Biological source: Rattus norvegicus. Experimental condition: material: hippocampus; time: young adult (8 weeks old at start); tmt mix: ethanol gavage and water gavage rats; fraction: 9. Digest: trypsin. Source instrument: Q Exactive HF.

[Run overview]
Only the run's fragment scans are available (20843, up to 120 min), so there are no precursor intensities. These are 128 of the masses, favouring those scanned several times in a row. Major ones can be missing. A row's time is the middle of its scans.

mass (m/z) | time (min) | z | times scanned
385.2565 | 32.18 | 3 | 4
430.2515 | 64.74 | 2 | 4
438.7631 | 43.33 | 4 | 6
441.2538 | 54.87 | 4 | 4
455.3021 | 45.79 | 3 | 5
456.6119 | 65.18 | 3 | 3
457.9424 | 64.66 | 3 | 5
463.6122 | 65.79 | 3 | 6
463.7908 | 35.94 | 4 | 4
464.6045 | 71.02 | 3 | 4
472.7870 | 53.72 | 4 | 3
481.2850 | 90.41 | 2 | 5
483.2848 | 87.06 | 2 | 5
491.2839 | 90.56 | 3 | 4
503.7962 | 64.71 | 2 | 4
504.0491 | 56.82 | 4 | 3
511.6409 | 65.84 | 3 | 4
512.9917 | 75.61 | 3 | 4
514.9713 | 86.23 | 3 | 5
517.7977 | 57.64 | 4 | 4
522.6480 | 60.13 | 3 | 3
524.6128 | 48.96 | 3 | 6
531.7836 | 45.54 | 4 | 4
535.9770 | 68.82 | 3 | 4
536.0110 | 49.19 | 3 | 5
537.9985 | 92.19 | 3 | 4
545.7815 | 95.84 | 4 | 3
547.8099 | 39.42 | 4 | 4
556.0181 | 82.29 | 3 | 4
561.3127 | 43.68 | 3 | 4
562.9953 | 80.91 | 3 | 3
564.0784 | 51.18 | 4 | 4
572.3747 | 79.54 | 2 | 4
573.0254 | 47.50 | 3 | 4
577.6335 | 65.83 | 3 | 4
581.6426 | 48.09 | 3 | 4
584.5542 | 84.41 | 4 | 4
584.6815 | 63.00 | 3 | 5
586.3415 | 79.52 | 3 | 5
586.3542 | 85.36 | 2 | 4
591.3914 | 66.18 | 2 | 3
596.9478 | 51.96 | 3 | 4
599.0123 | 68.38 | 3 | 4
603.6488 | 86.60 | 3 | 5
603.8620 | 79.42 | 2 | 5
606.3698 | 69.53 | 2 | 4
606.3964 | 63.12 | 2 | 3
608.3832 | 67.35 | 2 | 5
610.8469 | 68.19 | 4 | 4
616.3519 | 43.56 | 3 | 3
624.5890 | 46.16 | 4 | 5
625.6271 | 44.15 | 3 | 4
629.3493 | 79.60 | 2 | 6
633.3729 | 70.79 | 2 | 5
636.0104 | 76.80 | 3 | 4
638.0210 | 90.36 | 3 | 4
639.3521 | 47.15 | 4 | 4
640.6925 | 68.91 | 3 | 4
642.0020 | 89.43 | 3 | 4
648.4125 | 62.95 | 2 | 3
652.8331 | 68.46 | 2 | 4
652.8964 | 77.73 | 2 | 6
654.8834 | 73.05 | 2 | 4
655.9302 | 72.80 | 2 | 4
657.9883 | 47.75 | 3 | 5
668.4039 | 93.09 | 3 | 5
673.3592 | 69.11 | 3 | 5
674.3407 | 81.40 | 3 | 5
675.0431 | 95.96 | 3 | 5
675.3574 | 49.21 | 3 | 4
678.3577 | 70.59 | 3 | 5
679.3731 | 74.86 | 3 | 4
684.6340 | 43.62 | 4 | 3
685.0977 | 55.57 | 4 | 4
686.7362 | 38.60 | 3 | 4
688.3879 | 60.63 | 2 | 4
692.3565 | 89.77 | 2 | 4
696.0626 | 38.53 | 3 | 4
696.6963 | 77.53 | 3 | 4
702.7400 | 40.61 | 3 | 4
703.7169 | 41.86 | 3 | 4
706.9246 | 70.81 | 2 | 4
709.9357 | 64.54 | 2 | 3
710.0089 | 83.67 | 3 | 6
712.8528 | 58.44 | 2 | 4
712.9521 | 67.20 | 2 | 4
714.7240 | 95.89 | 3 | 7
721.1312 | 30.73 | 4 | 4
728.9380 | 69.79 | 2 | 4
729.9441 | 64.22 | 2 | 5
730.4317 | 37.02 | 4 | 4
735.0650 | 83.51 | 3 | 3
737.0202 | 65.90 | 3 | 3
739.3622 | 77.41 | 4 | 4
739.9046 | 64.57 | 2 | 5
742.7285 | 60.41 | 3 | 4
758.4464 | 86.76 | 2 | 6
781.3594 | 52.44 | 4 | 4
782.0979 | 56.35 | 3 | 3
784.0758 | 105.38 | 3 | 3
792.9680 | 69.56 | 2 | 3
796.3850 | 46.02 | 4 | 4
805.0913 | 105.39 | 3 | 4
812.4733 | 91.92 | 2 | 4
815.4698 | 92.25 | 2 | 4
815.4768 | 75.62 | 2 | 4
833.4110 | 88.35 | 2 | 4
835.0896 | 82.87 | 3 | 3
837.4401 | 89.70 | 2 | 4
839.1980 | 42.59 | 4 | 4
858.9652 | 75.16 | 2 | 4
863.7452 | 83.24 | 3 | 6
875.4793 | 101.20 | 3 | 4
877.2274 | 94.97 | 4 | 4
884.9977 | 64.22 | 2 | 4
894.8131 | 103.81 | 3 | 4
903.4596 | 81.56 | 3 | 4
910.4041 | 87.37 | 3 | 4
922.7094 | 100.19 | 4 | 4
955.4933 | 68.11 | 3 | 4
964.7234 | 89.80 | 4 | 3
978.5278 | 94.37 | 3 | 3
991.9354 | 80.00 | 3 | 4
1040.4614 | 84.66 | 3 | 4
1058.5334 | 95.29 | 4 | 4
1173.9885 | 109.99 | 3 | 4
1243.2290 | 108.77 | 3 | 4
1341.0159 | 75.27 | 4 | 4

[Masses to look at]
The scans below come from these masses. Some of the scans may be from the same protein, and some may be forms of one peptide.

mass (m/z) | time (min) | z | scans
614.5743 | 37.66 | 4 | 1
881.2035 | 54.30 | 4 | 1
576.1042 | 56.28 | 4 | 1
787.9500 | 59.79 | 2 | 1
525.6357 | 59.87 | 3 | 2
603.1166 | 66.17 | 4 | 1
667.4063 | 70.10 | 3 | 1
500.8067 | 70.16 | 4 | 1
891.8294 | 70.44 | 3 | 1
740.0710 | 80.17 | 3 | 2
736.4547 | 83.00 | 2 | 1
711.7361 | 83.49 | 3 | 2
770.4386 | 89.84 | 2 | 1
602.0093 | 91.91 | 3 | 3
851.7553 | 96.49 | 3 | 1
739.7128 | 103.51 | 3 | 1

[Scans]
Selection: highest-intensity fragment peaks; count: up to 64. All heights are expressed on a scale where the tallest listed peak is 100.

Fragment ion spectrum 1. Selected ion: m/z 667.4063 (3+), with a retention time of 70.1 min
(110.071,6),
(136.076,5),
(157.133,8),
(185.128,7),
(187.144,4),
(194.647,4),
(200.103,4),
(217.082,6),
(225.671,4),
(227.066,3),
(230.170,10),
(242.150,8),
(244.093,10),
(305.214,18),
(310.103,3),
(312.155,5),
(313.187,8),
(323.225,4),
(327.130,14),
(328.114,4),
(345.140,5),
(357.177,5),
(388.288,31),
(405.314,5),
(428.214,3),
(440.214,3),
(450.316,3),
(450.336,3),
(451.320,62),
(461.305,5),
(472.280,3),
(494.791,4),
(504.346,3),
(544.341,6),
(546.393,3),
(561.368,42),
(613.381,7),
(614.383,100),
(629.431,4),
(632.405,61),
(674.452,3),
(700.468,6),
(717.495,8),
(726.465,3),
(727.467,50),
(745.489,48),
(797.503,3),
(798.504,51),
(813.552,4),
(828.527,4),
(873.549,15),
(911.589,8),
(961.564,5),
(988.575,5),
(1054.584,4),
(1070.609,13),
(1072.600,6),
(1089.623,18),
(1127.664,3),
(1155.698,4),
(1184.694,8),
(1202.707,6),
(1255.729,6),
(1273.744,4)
Fragment assignments: 136.076 -> Imm-Y, 157.133 -> int. AL-CO, 185.128 -> int. AL, 200.103 -> int. QA, 217.082 -> int. DT, 242.150 -> int. LQ, 244.093 -> int. QD, 305.214 -> tag ion, 313.187 -> int. QAL, 327.130 -> int. QDT-H2O, 345.140 -> int. QDT, 357.177 -> int. LQD, 405.314 -> a1, 428.214 -> int. ALQD, 451.320 -> y1, 494.791 -> b6++, 544.341 -> b2-NH3, 561.368 -> b2, 614.383 -> y2, 632.405 -> b3, 717.495 -> a4, 727.467 -> y3, 745.489 -> b4, 798.504 -> y4, 873.549 -> b5, 911.589 -> y5, 988.575 -> b6, 1072.600 -> b7-NH3, 1089.623 -> b7, 1127.664 -> y7, 1184.694 -> b8-H2O, 1202.707 -> b8, 1255.729 -> y8, 1273.744 -> b9
Top candidate: K[+304.2071]QALQDTLALYK[+304.2071] (confidence 99%)
Protein: Spectrin beta chain (Sptbn1, A6JQC5)

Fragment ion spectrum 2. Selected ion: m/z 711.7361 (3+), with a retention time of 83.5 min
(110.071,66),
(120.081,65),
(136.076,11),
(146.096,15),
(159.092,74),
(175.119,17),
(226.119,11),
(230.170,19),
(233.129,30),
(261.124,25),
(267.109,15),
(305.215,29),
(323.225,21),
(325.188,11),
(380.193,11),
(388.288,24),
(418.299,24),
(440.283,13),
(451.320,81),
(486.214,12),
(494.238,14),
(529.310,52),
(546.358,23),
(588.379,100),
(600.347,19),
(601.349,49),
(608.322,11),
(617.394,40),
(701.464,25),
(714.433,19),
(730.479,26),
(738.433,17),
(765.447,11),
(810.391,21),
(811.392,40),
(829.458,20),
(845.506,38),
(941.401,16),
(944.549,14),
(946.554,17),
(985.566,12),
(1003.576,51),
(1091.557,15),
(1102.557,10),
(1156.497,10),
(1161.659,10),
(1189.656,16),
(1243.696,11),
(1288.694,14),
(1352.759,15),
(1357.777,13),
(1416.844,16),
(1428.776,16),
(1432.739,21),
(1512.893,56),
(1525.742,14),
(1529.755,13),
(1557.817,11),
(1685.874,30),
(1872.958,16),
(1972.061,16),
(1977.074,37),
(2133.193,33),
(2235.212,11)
Fragment assignments: 110.071 -> Imm-H, 159.092 -> Imm-W, 305.215 -> tag ion, 380.193 -> int. ELH, 418.299 -> b1, 451.320 -> y1, 494.238 -> int. NELH, 546.358 -> b2, 588.379 -> y2, 617.394 -> b3, 701.464 -> y3, 730.479 -> b4, 845.506 -> b5, 944.549 -> y5, 946.554 -> b6, 985.566 -> b7-H2O, 1003.576 -> b7, 1161.659 -> a8, 1189.656 -> b8, 1288.694 -> y8, 1432.739 -> b10, 2133.193 -> prec
Top candidate: [+304.2071]-LQALDTGWNELHK[+304.2071] (confidence 99%)
Protein: Spectrin beta chain (Sptbn1, A6JQC5)

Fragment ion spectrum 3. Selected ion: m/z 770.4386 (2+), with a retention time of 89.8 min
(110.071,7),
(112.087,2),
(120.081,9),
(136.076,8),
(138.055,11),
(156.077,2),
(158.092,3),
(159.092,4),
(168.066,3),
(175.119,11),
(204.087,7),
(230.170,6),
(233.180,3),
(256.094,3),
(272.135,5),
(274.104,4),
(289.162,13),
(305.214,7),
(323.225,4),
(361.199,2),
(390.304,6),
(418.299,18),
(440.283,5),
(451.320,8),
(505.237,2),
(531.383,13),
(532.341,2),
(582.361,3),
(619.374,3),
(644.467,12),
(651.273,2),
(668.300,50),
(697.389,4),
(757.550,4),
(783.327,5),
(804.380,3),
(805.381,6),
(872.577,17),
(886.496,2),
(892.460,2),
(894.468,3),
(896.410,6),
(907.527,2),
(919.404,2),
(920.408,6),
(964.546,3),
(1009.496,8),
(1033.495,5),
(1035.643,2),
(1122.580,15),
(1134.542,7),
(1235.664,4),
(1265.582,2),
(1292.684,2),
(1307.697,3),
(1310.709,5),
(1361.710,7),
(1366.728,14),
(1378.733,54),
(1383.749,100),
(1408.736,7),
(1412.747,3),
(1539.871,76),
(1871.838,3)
Fragment assignments: 112.087 -> Imm-R-NH3, 136.076 -> Imm-Y, 158.092 -> y1-NH3, 175.119 -> y1, 272.135 -> y2-NH3, 289.162 -> y2, 305.214 -> tag ion, 390.304 -> a1, 418.299 -> b1, 505.237 -> y4, 531.383 -> b2, 644.467 -> b3, 651.273 -> y5-NH3, 668.300 -> y5, 757.550 -> b4, 783.327 -> y6, 872.577 -> b5, 896.410 -> y7, 1009.496 -> y8, 1035.643 -> b6, 1122.580 -> y9, 1539.871 -> prec
Top candidate: [+304.2071]-LLIIDYSENR (confidence 99%)
Protein: Plexin-A2 (Plxna2, D3ZWP6)

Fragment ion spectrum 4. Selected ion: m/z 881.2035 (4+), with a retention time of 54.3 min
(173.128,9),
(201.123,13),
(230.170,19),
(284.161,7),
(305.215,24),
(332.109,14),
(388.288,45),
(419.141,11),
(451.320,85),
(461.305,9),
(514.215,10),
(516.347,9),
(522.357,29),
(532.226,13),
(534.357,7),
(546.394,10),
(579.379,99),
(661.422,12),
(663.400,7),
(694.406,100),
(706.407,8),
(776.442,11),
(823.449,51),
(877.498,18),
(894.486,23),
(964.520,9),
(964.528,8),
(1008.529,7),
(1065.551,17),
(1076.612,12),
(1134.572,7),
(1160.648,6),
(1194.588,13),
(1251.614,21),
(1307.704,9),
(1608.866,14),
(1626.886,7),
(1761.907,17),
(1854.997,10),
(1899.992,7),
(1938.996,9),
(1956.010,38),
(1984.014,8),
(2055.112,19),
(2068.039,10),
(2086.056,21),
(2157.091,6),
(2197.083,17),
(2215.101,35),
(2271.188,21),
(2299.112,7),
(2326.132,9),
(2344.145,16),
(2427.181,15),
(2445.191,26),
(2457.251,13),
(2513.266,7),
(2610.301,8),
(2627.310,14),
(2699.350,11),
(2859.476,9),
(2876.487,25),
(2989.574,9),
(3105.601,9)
Fragment assignments: 173.128 -> a2, 201.123 -> b2, 284.161 -> b3-H2O, 305.215 -> tag ion, 332.109 -> int. TDD, 419.141 -> int. STDD, 451.320 -> y1, 514.215 -> b5-H2O, 516.347 -> int. K[+304.2071]T-H2O, 522.357 -> y2, 532.226 -> b5, 534.357 -> int. K[+304.2071]T, 546.394 -> int. LK[+304.2071], 579.379 -> y3, 661.422 -> int. DLK[+304.2071], 663.400 -> int. K[+304.2071]TE, 694.406 -> y4, 706.407 -> int. GK[+304.2071]TD, 776.442 -> int. DDLK[+304.2071], 823.449 -> y5, 894.486 -> y6, 1008.529 -> y7, 1065.551 -> y8, 1160.648 -> b8-H2O, 1194.588 -> y9, 1251.614 -> y10, 1307.704 -> b9, 1899.992 -> y13, 1938.996 -> y14-H2O, 2055.112 -> b13, 2068.039 -> y15-H2O, 2086.056 -> y15, 2197.083 -> y16-H2O, 2215.101 -> y16, 2271.188 -> b15, 2326.132 -> y17-H2O, 2344.145 -> y17, 2427.181 -> y18-H2O, 2445.191 -> y18, 2457.251 -> b17, 2610.301 -> b19-H2O, 2699.350 -> b20, 2859.476 -> y19-H2O, 3105.601 -> y21
Top candidate: LSTDDLK[+304.2071]TEEEGK[+304.2071]TDGEGNAEDGAK[+304.2071] (confidence 99%)
Protein: Sodium channel regulatory subunit beta-2 (Scn2b, P54900)

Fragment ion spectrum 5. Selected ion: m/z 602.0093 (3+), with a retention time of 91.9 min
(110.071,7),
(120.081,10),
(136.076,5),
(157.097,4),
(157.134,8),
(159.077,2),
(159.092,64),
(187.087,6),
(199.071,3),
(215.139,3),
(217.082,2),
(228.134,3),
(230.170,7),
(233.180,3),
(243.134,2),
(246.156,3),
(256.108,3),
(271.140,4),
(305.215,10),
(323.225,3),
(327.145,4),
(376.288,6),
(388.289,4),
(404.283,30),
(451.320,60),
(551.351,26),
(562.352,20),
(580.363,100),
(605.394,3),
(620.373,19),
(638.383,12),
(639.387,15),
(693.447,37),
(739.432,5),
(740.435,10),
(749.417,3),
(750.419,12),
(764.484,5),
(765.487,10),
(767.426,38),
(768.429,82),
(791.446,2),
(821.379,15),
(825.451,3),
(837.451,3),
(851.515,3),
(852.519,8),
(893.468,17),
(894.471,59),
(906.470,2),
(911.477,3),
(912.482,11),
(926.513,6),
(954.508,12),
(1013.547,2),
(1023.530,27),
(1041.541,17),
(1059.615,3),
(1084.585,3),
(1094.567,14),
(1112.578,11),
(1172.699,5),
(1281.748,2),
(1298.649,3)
Fragment assignments: 120.081 -> Imm-F, 159.077 -> int. SA, 159.092 -> Imm-W, 199.071 -> int. SE-H2O, 215.139 -> int. IE-CO, 217.082 -> int. SE, 243.134 -> int. IE, 305.215 -> tag ion, 376.288 -> a1, 404.283 -> b1, 451.320 -> y1, 551.351 -> b2, 562.352 -> y2-H2O, 580.363 -> y2, 620.373 -> b3-H2O, 638.383 -> b3, 693.447 -> y3, 739.432 -> a4, 749.417 -> b4-H2O, 764.484 -> y4, 767.426 -> b4, 851.515 -> y5
Top candidate: [+304.2071]-VFSEWSAIEK[+304.2071] (confidence 99%)
Protein: Sorting nexin-4 (Snx4, A0A8I6AAD8)

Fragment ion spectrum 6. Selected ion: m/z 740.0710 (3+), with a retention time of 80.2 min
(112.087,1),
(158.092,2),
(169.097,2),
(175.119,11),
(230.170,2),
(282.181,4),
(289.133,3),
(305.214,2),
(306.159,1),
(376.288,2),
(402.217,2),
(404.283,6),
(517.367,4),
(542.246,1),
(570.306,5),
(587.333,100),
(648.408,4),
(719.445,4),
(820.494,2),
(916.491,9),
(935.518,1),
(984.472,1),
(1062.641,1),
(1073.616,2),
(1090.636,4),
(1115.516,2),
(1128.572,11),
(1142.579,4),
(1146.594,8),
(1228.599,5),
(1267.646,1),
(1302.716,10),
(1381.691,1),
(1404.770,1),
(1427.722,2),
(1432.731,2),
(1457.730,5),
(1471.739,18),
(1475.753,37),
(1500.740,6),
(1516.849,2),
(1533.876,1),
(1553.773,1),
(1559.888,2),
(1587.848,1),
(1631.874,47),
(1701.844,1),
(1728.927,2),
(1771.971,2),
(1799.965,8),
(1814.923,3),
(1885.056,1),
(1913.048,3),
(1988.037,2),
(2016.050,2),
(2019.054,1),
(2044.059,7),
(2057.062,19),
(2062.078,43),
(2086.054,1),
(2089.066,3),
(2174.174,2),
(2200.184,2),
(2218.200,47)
Fragment assignments: 112.087 -> Imm-R-NH3, 158.092 -> y1-NH3, 169.097 -> int. PA, 175.119 -> y1, 282.181 -> int. PAL, 289.133 -> y2-NH3, 305.214 -> tag ion, 306.159 -> y2, 376.288 -> a1, 402.217 -> y3-NH3, 404.283 -> b1, 517.367 -> b2, 542.246 -> int. PDTLD, 570.306 -> y5-NH3, 587.333 -> y5, 648.408 -> b3, 719.445 -> b4, 820.494 -> b5, 916.491 -> y8, 1062.641 -> a7, 1073.616 -> b7-NH3, 1090.636 -> b7, 1128.572 -> y10, 1267.646 -> y11-NH3, 1302.716 -> b9, 1381.691 -> y12-NH3, 1516.849 -> b11, 1553.773 -> y14-NH3, 1631.874 -> b12, 1701.844 -> y15, 1728.927 -> b13, 1771.971 -> a14, 1799.965 -> b14, 1814.923 -> y16, 1885.056 -> a15, 1913.048 -> b15, 2218.200 -> prec
Top candidate: [+304.2071]-VLMATNRPDTLDPALMR (confidence 99%)
Protein: 26S proteasome regulatory subunit 7 (Psmc2, Q63347)

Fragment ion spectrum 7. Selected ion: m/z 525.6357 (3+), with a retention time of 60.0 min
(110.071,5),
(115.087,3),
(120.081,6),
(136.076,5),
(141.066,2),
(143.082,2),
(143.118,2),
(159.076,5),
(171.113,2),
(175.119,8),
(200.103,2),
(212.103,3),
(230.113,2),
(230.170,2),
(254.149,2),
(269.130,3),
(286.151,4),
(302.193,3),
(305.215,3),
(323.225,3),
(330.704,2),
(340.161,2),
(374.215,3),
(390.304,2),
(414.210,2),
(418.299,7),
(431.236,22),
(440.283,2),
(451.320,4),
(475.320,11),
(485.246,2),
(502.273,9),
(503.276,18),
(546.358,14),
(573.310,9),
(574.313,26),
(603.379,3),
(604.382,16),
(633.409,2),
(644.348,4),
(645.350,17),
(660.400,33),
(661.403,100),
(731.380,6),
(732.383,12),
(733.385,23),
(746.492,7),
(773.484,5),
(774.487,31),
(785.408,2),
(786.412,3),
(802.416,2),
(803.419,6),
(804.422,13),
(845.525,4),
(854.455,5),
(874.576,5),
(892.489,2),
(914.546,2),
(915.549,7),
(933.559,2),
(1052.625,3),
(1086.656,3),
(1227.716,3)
Fragment assignments: 175.119 -> y1, 200.103 -> int. AAG, 212.103 -> int. ASA-H2O, 230.113 -> int. ASA, 286.151 -> y2-NH3, 305.215 -> tag ion, 374.215 -> y3, 390.304 -> a1, 414.210 -> y4-NH3, 418.299 -> b1, 431.236 -> y4, 475.320 -> b2, 485.246 -> y5-NH3, 502.273 -> y5, 546.358 -> b3, 573.310 -> y6, 603.379 -> b4, 644.348 -> y7, 660.400 -> b5, 731.380 -> y8, 773.484 -> b6, 802.416 -> y9
Top candidate: [+304.2071]-LGAGGLASAAAGAQR (confidence 99%)
Protein: Proline-rich transmembrane protein 1 (Prrt1, Q6MG82)

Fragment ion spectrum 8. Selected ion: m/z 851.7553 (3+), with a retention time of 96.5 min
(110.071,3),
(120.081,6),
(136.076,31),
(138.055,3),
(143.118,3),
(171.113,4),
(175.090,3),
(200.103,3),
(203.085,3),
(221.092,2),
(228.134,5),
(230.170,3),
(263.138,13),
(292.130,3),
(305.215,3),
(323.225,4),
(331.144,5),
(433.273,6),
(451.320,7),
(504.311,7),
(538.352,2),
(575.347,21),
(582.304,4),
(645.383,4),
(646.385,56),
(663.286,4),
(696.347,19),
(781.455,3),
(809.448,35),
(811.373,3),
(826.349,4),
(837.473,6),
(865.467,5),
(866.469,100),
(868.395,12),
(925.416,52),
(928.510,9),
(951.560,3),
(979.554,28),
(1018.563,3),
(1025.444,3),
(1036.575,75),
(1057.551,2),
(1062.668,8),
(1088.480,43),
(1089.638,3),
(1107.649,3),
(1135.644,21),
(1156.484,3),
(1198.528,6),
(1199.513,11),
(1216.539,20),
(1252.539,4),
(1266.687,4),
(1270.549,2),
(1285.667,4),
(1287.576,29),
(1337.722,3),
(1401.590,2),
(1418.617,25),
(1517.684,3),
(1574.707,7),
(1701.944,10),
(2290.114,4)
Fragment assignments: 120.081 -> Imm-F, 136.076 -> Imm-Y, 143.118 -> int. GL-CO, 171.113 -> int. GL, 175.090 -> int. MA-CO, 200.103 -> int. AQ, 203.085 -> int. MA, 221.092 -> int. YG, 228.134 -> int. GLG, 263.138 -> y2, 292.130 -> int. QY, 305.215 -> tag ion, 331.144 -> int. MAQ, 433.273 -> b1, 504.311 -> b2, 575.347 -> b3, 582.304 -> y4, 646.385 -> b4, 696.347 -> y5, 781.455 -> a5, 809.448 -> b5, 811.373 -> y6, 866.469 -> b6, 868.395 -> y7, 925.416 -> y8, 951.560 -> a7, 979.554 -> b7, 1018.563 -> b8-H2O, 1036.575 -> b8, 1088.480 -> y9, 1107.649 -> a9, 1135.644 -> b9, 1198.528 -> y10-H2O, 1199.513 -> y10-NH3, 1216.539 -> y10, 1266.687 -> b10, 1270.549 -> y11-NH3, 1287.576 -> y11, 1337.722 -> b11, 1401.590 -> y12-NH3, 1418.617 -> y12, 1517.684 -> y13, 1574.707 -> y14
Top candidate: [+304.2071]-QAAAYGLGVMAQYGGDNYRPF (confidence 99%)
Protein: Importin 5 (Ipo5, A0ABK0LAL4)

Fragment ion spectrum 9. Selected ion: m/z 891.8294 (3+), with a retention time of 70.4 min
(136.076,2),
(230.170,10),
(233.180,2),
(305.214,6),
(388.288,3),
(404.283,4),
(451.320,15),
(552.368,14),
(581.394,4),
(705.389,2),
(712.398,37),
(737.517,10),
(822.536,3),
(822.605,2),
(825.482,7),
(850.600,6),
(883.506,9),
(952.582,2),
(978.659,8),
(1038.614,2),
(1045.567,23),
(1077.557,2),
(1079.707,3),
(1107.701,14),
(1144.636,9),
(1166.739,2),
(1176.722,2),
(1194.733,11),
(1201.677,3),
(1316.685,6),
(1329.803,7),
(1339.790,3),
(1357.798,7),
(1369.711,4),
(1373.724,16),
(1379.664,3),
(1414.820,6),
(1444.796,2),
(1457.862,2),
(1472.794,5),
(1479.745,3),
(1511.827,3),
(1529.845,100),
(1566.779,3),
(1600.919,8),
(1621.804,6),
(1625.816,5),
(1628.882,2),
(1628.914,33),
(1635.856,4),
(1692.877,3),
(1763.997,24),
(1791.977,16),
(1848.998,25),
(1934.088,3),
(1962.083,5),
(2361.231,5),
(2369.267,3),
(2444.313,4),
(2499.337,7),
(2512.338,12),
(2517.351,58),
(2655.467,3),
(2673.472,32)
Fragment assignments: 136.076 -> Imm-Y, 305.214 -> tag ion, 451.320 -> y1, 552.368 -> y2, 712.398 -> y3, 737.517 -> b1, 822.605 -> a2, 825.482 -> y4, 850.600 -> b2, 978.659 -> b3, 1045.567 -> y6, 1079.707 -> a4, 1107.701 -> b4, 1144.636 -> y7, 1166.739 -> a5, 1176.722 -> b5-H2O, 1194.733 -> b5, 1316.685 -> y9, 1329.803 -> a6, 1339.790 -> b6-H2O, 1357.798 -> b6, 1414.820 -> b7, 1479.745 -> y10, 1511.827 -> b8-H2O, 1529.845 -> b8, 1566.779 -> y11, 1600.919 -> a9, 1628.914 -> b9, 1791.977 -> b10, 1848.998 -> b11, 1934.088 -> a12, 1962.083 -> b12, 2673.472 -> prec
Top candidate: [+304.2071]-K[+304.2071]IQESYGDVYGIC[+57.0215]TK[+304.2071] (confidence 99%)
Protein: Plasma membrane calcium-transporting ATPase 1 (Atp2b1, P11505)

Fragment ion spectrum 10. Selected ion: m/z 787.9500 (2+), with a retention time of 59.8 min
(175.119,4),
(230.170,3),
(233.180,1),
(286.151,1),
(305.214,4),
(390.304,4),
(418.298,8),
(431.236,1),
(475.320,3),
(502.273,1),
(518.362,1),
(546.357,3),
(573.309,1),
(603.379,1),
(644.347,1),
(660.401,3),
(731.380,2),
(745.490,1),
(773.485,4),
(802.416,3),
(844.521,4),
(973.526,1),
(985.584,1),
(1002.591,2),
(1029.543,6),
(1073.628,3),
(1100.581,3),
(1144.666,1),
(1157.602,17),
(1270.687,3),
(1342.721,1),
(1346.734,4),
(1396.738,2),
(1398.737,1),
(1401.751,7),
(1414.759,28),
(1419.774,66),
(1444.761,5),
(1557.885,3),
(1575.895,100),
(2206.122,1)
Same neutral mass as scan 7, at another charge and at about the same time. The peaks in common include scan 7's b6, y1, y4, y5, y6, y7, y8 and y9.
Fragment assignments: 175.119 -> y1, 286.151 -> y2-NH3, 305.214 -> tag ion, 390.304 -> a1, 418.298 -> b1, 431.236 -> y4, 475.320 -> b2, 502.273 -> y5, 518.362 -> a3, 546.357 -> b3, 573.309 -> y6, 603.379 -> b4, 644.347 -> y7, 660.401 -> b5, 731.380 -> y8, 745.490 -> a6, 773.485 -> b6, 802.416 -> y9, 844.521 -> b7, 1002.591 -> b9, 1029.543 -> y12, 1073.628 -> b10, 1100.581 -> y13, 1144.666 -> b11, 1157.602 -> y14
Top candidate: [+304.2071]-LGAGGLASAAAGAQR (confidence 99%)
Protein: Proline-rich transmembrane protein 1 (Prrt1, Q6MG82)

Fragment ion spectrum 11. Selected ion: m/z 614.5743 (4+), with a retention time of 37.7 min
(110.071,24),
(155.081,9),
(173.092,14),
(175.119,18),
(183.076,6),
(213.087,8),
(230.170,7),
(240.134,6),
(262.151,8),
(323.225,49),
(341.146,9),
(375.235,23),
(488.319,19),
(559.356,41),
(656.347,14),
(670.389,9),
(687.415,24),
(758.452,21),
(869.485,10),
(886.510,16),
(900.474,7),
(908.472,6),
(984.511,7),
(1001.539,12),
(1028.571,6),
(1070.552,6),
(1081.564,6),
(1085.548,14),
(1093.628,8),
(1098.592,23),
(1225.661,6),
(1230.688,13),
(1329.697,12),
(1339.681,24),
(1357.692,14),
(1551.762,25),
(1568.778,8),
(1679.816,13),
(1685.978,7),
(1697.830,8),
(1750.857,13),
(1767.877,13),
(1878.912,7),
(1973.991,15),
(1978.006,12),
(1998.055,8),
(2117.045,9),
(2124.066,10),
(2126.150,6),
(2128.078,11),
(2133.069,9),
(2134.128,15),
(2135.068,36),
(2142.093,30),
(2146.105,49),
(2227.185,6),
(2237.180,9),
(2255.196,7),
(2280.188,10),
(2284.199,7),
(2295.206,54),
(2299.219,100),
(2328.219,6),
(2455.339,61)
Fragment assignments: 110.071 -> Imm-H, 173.092 -> a2, 175.119 -> y1, 183.076 -> b2-H2O, 262.151 -> y2, 341.146 -> int. PDQ, 375.235 -> y3, 488.319 -> y4, 559.356 -> y5, 670.389 -> y6-NH3, 687.415 -> y6, 758.452 -> y7, 869.485 -> y8-NH3, 886.510 -> y8, 984.511 -> y9-NH3, 1001.539 -> y9, 1081.564 -> y10-NH3, 1098.592 -> y10, 1329.697 -> a9, 1339.681 -> b9-H2O, 1357.692 -> b9, 1551.762 -> b11-H2O, 1679.816 -> b12-H2O, 1697.830 -> b12, 1750.857 -> b13-H2O, 1878.912 -> b14-H2O, 2126.150 -> y16, 2237.180 -> y17-H2O, 2255.196 -> y17
Top candidate: EAEK[+304.2071]LESEHPDQAQAILSR (confidence 99%)
Protein: Spectrin beta chain (Sptbn1, A6JQC5)

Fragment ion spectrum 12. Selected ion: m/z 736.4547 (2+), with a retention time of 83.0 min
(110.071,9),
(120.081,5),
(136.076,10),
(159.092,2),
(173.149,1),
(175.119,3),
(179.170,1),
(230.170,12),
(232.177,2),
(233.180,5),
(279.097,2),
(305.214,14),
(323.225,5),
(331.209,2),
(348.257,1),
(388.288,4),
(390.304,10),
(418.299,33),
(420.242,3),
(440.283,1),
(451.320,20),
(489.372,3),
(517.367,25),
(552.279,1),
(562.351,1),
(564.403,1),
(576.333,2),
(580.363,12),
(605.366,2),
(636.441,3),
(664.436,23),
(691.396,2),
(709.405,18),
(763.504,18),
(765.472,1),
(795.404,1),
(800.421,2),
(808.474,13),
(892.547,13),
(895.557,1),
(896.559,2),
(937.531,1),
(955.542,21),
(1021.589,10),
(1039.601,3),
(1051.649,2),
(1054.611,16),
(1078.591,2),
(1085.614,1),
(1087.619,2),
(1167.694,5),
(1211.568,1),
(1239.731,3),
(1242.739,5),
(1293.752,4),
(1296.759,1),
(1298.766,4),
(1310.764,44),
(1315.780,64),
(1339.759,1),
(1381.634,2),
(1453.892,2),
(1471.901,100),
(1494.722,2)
Fragment assignments: 120.081 -> Imm-F, 305.214 -> tag ion, 390.304 -> a1, 418.299 -> b1, 451.320 -> y1, 489.372 -> a2, 517.367 -> b2, 562.351 -> y2-H2O, 580.363 -> y2, 636.441 -> a3, 664.436 -> b3, 691.396 -> y3-H2O, 709.405 -> y3, 763.504 -> b4, 808.474 -> y4, 892.547 -> b5, 937.531 -> y5-H2O, 955.542 -> y5, 1021.589 -> b6, 1054.611 -> y6, 1471.901 -> prec
Top candidate: [+304.2071]-LVFVEEK[+304.2071] (confidence 99%)
Protein: Sentrin-specific protease 8 (Senp8, Q5FVJ8)

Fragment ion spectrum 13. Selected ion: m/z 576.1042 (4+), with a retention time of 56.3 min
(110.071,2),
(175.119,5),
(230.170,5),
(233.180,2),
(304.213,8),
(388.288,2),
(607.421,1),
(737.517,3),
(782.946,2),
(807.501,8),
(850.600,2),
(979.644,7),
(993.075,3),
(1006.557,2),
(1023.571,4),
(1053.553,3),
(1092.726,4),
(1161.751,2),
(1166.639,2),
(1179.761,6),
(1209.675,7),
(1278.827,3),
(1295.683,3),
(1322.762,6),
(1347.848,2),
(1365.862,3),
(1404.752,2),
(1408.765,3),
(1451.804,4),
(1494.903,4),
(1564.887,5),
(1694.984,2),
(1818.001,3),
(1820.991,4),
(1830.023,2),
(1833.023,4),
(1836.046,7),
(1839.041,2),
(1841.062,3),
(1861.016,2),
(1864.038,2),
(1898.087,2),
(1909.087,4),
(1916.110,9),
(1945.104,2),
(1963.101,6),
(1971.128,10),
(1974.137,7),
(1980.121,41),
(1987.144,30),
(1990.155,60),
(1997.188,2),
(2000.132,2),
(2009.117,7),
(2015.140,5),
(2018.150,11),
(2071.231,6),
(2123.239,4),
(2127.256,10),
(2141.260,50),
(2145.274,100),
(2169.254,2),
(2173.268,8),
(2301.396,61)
Fragment assignments: 175.119 -> y1, 304.213 -> y2++, 607.421 -> y2, 737.517 -> b1, 782.946 -> y11++, 807.501 -> y4, 850.600 -> b2, 979.644 -> b3, 1006.557 -> y6-NH3, 1023.571 -> y6, 1092.726 -> b4, 1161.751 -> b5-H2O, 1179.761 -> b5, 1209.675 -> y8, 1278.827 -> b6, 1322.762 -> y9, 1347.848 -> b7-H2O, 1365.862 -> b7, 1451.804 -> y10, 1494.903 -> b8, 1564.887 -> y11, 1694.984 -> b10, 2301.396 -> prec
Top candidate: [+304.2071]-K[+304.2071]IEISVSEAEK[+304.2071]R (confidence 99%)
Protein: Sorting nexin-4 (Snx4, A0A8I6AAD8)

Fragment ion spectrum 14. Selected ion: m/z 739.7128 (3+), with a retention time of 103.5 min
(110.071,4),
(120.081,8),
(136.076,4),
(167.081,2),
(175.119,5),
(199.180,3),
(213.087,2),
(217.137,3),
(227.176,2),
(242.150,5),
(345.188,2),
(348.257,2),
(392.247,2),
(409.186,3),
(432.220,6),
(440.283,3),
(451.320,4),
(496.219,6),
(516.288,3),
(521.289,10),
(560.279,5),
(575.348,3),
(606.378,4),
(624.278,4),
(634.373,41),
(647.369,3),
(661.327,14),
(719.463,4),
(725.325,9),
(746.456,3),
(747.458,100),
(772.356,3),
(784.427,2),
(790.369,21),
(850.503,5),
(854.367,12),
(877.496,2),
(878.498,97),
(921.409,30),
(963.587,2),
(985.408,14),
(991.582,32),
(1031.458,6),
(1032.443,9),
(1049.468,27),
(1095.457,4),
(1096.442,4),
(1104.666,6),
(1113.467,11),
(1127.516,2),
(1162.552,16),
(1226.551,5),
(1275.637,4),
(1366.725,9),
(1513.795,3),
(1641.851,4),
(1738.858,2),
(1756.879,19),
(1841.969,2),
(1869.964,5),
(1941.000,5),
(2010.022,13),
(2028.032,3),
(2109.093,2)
Fragment assignments: 175.119 -> y1, 199.180 -> int. LL-CO, 227.176 -> int. LL, 242.150 -> int. IQ, 345.188 -> y3-CH4SO, 392.247 -> b1, 409.186 -> y3, 432.220 -> y4-CH4SO, 496.219 -> y4, 521.289 -> b2, 560.279 -> y5-CH4SO, 606.378 -> a3, 624.278 -> y5, 634.373 -> b3, 661.327 -> y6-CH4SO, 719.463 -> a4, 725.325 -> y6, 747.458 -> b4, 790.369 -> y7-CH4SO, 850.503 -> a5, 854.367 -> y7, 878.498 -> b5, 921.409 -> y8-CH4SO, 963.587 -> a6, 985.408 -> y8, 991.582 -> b6, 1049.468 -> y9-CH4SO, 1095.457 -> y9-H2O, 1096.442 -> y9-NH3, 1104.666 -> b7, 1113.467 -> y9, 1162.552 -> y10-CH4SO, 1226.551 -> y10, 1275.637 -> y11-CH4SO
Top candidate: [+304.2071]-SELLMIIQMETQSSM[+15.9949]R (confidence 99%)
Protein: Importin 5 (Ipo5, A0ABK0LAL4)

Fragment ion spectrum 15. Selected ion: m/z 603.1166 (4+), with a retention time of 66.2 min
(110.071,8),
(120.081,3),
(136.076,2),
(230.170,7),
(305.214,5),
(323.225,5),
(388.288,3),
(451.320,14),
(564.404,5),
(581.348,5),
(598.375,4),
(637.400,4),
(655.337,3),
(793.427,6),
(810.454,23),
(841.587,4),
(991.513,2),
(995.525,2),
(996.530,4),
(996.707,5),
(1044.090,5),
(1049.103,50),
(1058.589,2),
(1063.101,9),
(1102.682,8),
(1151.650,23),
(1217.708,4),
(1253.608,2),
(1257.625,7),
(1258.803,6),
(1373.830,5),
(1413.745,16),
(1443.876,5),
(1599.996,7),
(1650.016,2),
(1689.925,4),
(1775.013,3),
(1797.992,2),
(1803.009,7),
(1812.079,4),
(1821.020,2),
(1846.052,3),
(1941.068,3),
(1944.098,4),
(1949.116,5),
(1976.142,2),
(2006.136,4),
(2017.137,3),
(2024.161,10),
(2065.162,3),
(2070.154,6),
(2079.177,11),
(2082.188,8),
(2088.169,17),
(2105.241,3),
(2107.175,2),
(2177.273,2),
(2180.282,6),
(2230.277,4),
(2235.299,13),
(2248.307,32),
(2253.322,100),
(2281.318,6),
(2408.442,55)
Fragment assignments: 110.071 -> Imm-H, 120.081 -> Imm-F, 305.214 -> tag ion, 451.320 -> y1, 564.404 -> y2, 581.348 -> b2-NH3, 598.375 -> b2, 793.427 -> b4-NH3, 810.454 -> b4, 996.707 -> y3, 1151.650 -> b7, 1258.803 -> y5, 1373.830 -> y6, 1413.745 -> b9, 1599.996 -> y8, 1812.079 -> y10, 1846.052 -> b10
Top candidate: [+304.2071]-HRPDLIDFDK[+304.2071]LK[+304.2071] (confidence 99%)
Protein: Spectrin beta chain (Sptbn1, A6JQC5)

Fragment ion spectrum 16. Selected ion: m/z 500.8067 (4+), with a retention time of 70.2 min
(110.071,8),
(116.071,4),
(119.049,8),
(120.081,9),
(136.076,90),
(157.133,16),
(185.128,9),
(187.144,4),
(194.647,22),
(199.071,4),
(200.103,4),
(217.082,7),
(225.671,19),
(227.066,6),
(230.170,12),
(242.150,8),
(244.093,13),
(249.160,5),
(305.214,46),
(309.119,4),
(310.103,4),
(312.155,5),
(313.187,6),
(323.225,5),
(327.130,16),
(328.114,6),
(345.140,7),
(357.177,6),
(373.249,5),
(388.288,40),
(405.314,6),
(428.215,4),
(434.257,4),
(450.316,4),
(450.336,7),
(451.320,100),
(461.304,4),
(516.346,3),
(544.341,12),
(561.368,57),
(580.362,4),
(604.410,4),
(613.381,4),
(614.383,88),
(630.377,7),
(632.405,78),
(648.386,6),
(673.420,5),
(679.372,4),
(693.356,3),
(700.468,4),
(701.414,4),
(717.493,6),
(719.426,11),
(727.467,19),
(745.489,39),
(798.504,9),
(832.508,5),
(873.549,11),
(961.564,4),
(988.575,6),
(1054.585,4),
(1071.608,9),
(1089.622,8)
The same neutral mass as scan 1, at another charge and at about the same time. Shared peaks include that scan's b4, b5, b6, b7, y1, y2, y3 and y4.
Fragment assignments: 136.076 -> Imm-Y, 157.133 -> int. AL-CO, 185.128 -> int. AL, 199.071 -> int. DT-H2O, 200.103 -> int. QA, 217.082 -> int. DT, 242.150 -> int. LQ, 244.093 -> int. QD, 305.214 -> tag ion, 313.187 -> int. QAL, 327.130 -> int. QDT-H2O, 345.140 -> int. QDT, 357.177 -> int. LQD, 373.249 -> b4++, 405.314 -> a1, 428.215 -> int. ALQD, 451.320 -> y1, 544.341 -> b2-NH3, 561.368 -> b2, 604.410 -> a3, 614.383 -> y2, 632.405 -> b3, 717.493 -> a4, 727.467 -> y3, 745.489 -> b4, 798.504 -> y4, 873.549 -> b5, 988.575 -> b6, 1071.608 -> b7-H2O, 1089.622 -> b7
Top candidate: K[+304.2071]QALQDTLALYK[+304.2071] (confidence 99%)
Protein: Spectrin beta chain (Sptbn1, A6JQC5)

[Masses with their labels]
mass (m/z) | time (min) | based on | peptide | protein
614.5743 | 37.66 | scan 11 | EAEK[+304.2071]LESEHPDQAQAILSR | Sptbn1
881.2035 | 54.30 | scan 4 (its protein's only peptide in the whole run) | LSTDDLK[+304.2071]TEEEGK[+304.2071]TDGEGNAEDGAK[+304.2071] | Scn2b (rests on one peptide)
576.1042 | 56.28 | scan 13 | [+304.2071]-K[+304.2071]IEISVSEAEK[+304.2071]R | Snx4
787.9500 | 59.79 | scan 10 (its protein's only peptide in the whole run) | [+304.2071]-LGAGGLASAAAGAQR | Prrt1 (rests on one peptide)
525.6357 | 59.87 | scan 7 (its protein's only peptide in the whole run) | [+304.2071]-LGAGGLASAAAGAQR | Prrt1 (rests on one peptide)
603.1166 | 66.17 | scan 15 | [+304.2071]-HRPDLIDFDK[+304.2071]LK[+304.2071] | Sptbn1
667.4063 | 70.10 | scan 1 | K[+304.2071]QALQDTLALYK[+304.2071] | Sptbn1
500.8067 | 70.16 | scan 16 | K[+304.2071]QALQDTLALYK[+304.2071] | Sptbn1
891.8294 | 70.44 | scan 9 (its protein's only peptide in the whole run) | [+304.2071]-K[+304.2071]IQESYGDVYGIC[+57.0215]TK[+304.2071] | Atp2b1 (rests on one peptide)
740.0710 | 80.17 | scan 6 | [+304.2071]-VLMATNRPDTLDPALMR | Psmc2
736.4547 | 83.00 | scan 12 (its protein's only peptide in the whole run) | [+304.2071]-LVFVEEK[+304.2071] | Senp8 (rests on one peptide)
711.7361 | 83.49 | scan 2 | [+304.2071]-LQALDTGWNELHK[+304.2071] | Sptbn1
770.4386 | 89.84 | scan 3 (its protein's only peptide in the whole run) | [+304.2071]-LLIIDYSENR | Plxna2 (rests on one peptide)
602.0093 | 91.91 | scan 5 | [+304.2071]-VFSEWSAIEK[+304.2071] | Snx4
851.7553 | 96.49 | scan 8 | [+304.2071]-QAAAYGLGVMAQYGGDNYRPF | Ipo5
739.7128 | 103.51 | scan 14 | [+304.2071]-SELLMIIQMETQSSM[+15.9949]R | Ipo5

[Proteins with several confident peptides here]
- Scans 1, 2, 11, 15 and 16: 4 peptides of Spectrin beta chain (Sptbn1, A6JQC5). These scans cover residues 215-226, 842-853, 1018-1036 and 1144-1156 of its 2363 residues.
- Scans 5 and 13: 2 peptides of Sorting nexin-4 (Snx4, A0A8I6AAD8). These scans cover residues 57-68 and 261-270 of its 461 residues.
- Scans 8 and 14: 2 peptides of Importin 5 (Ipo5, A0ABK0LAL4). These scans cover residues 236-251 and 1068-1088 of its 1242 residues.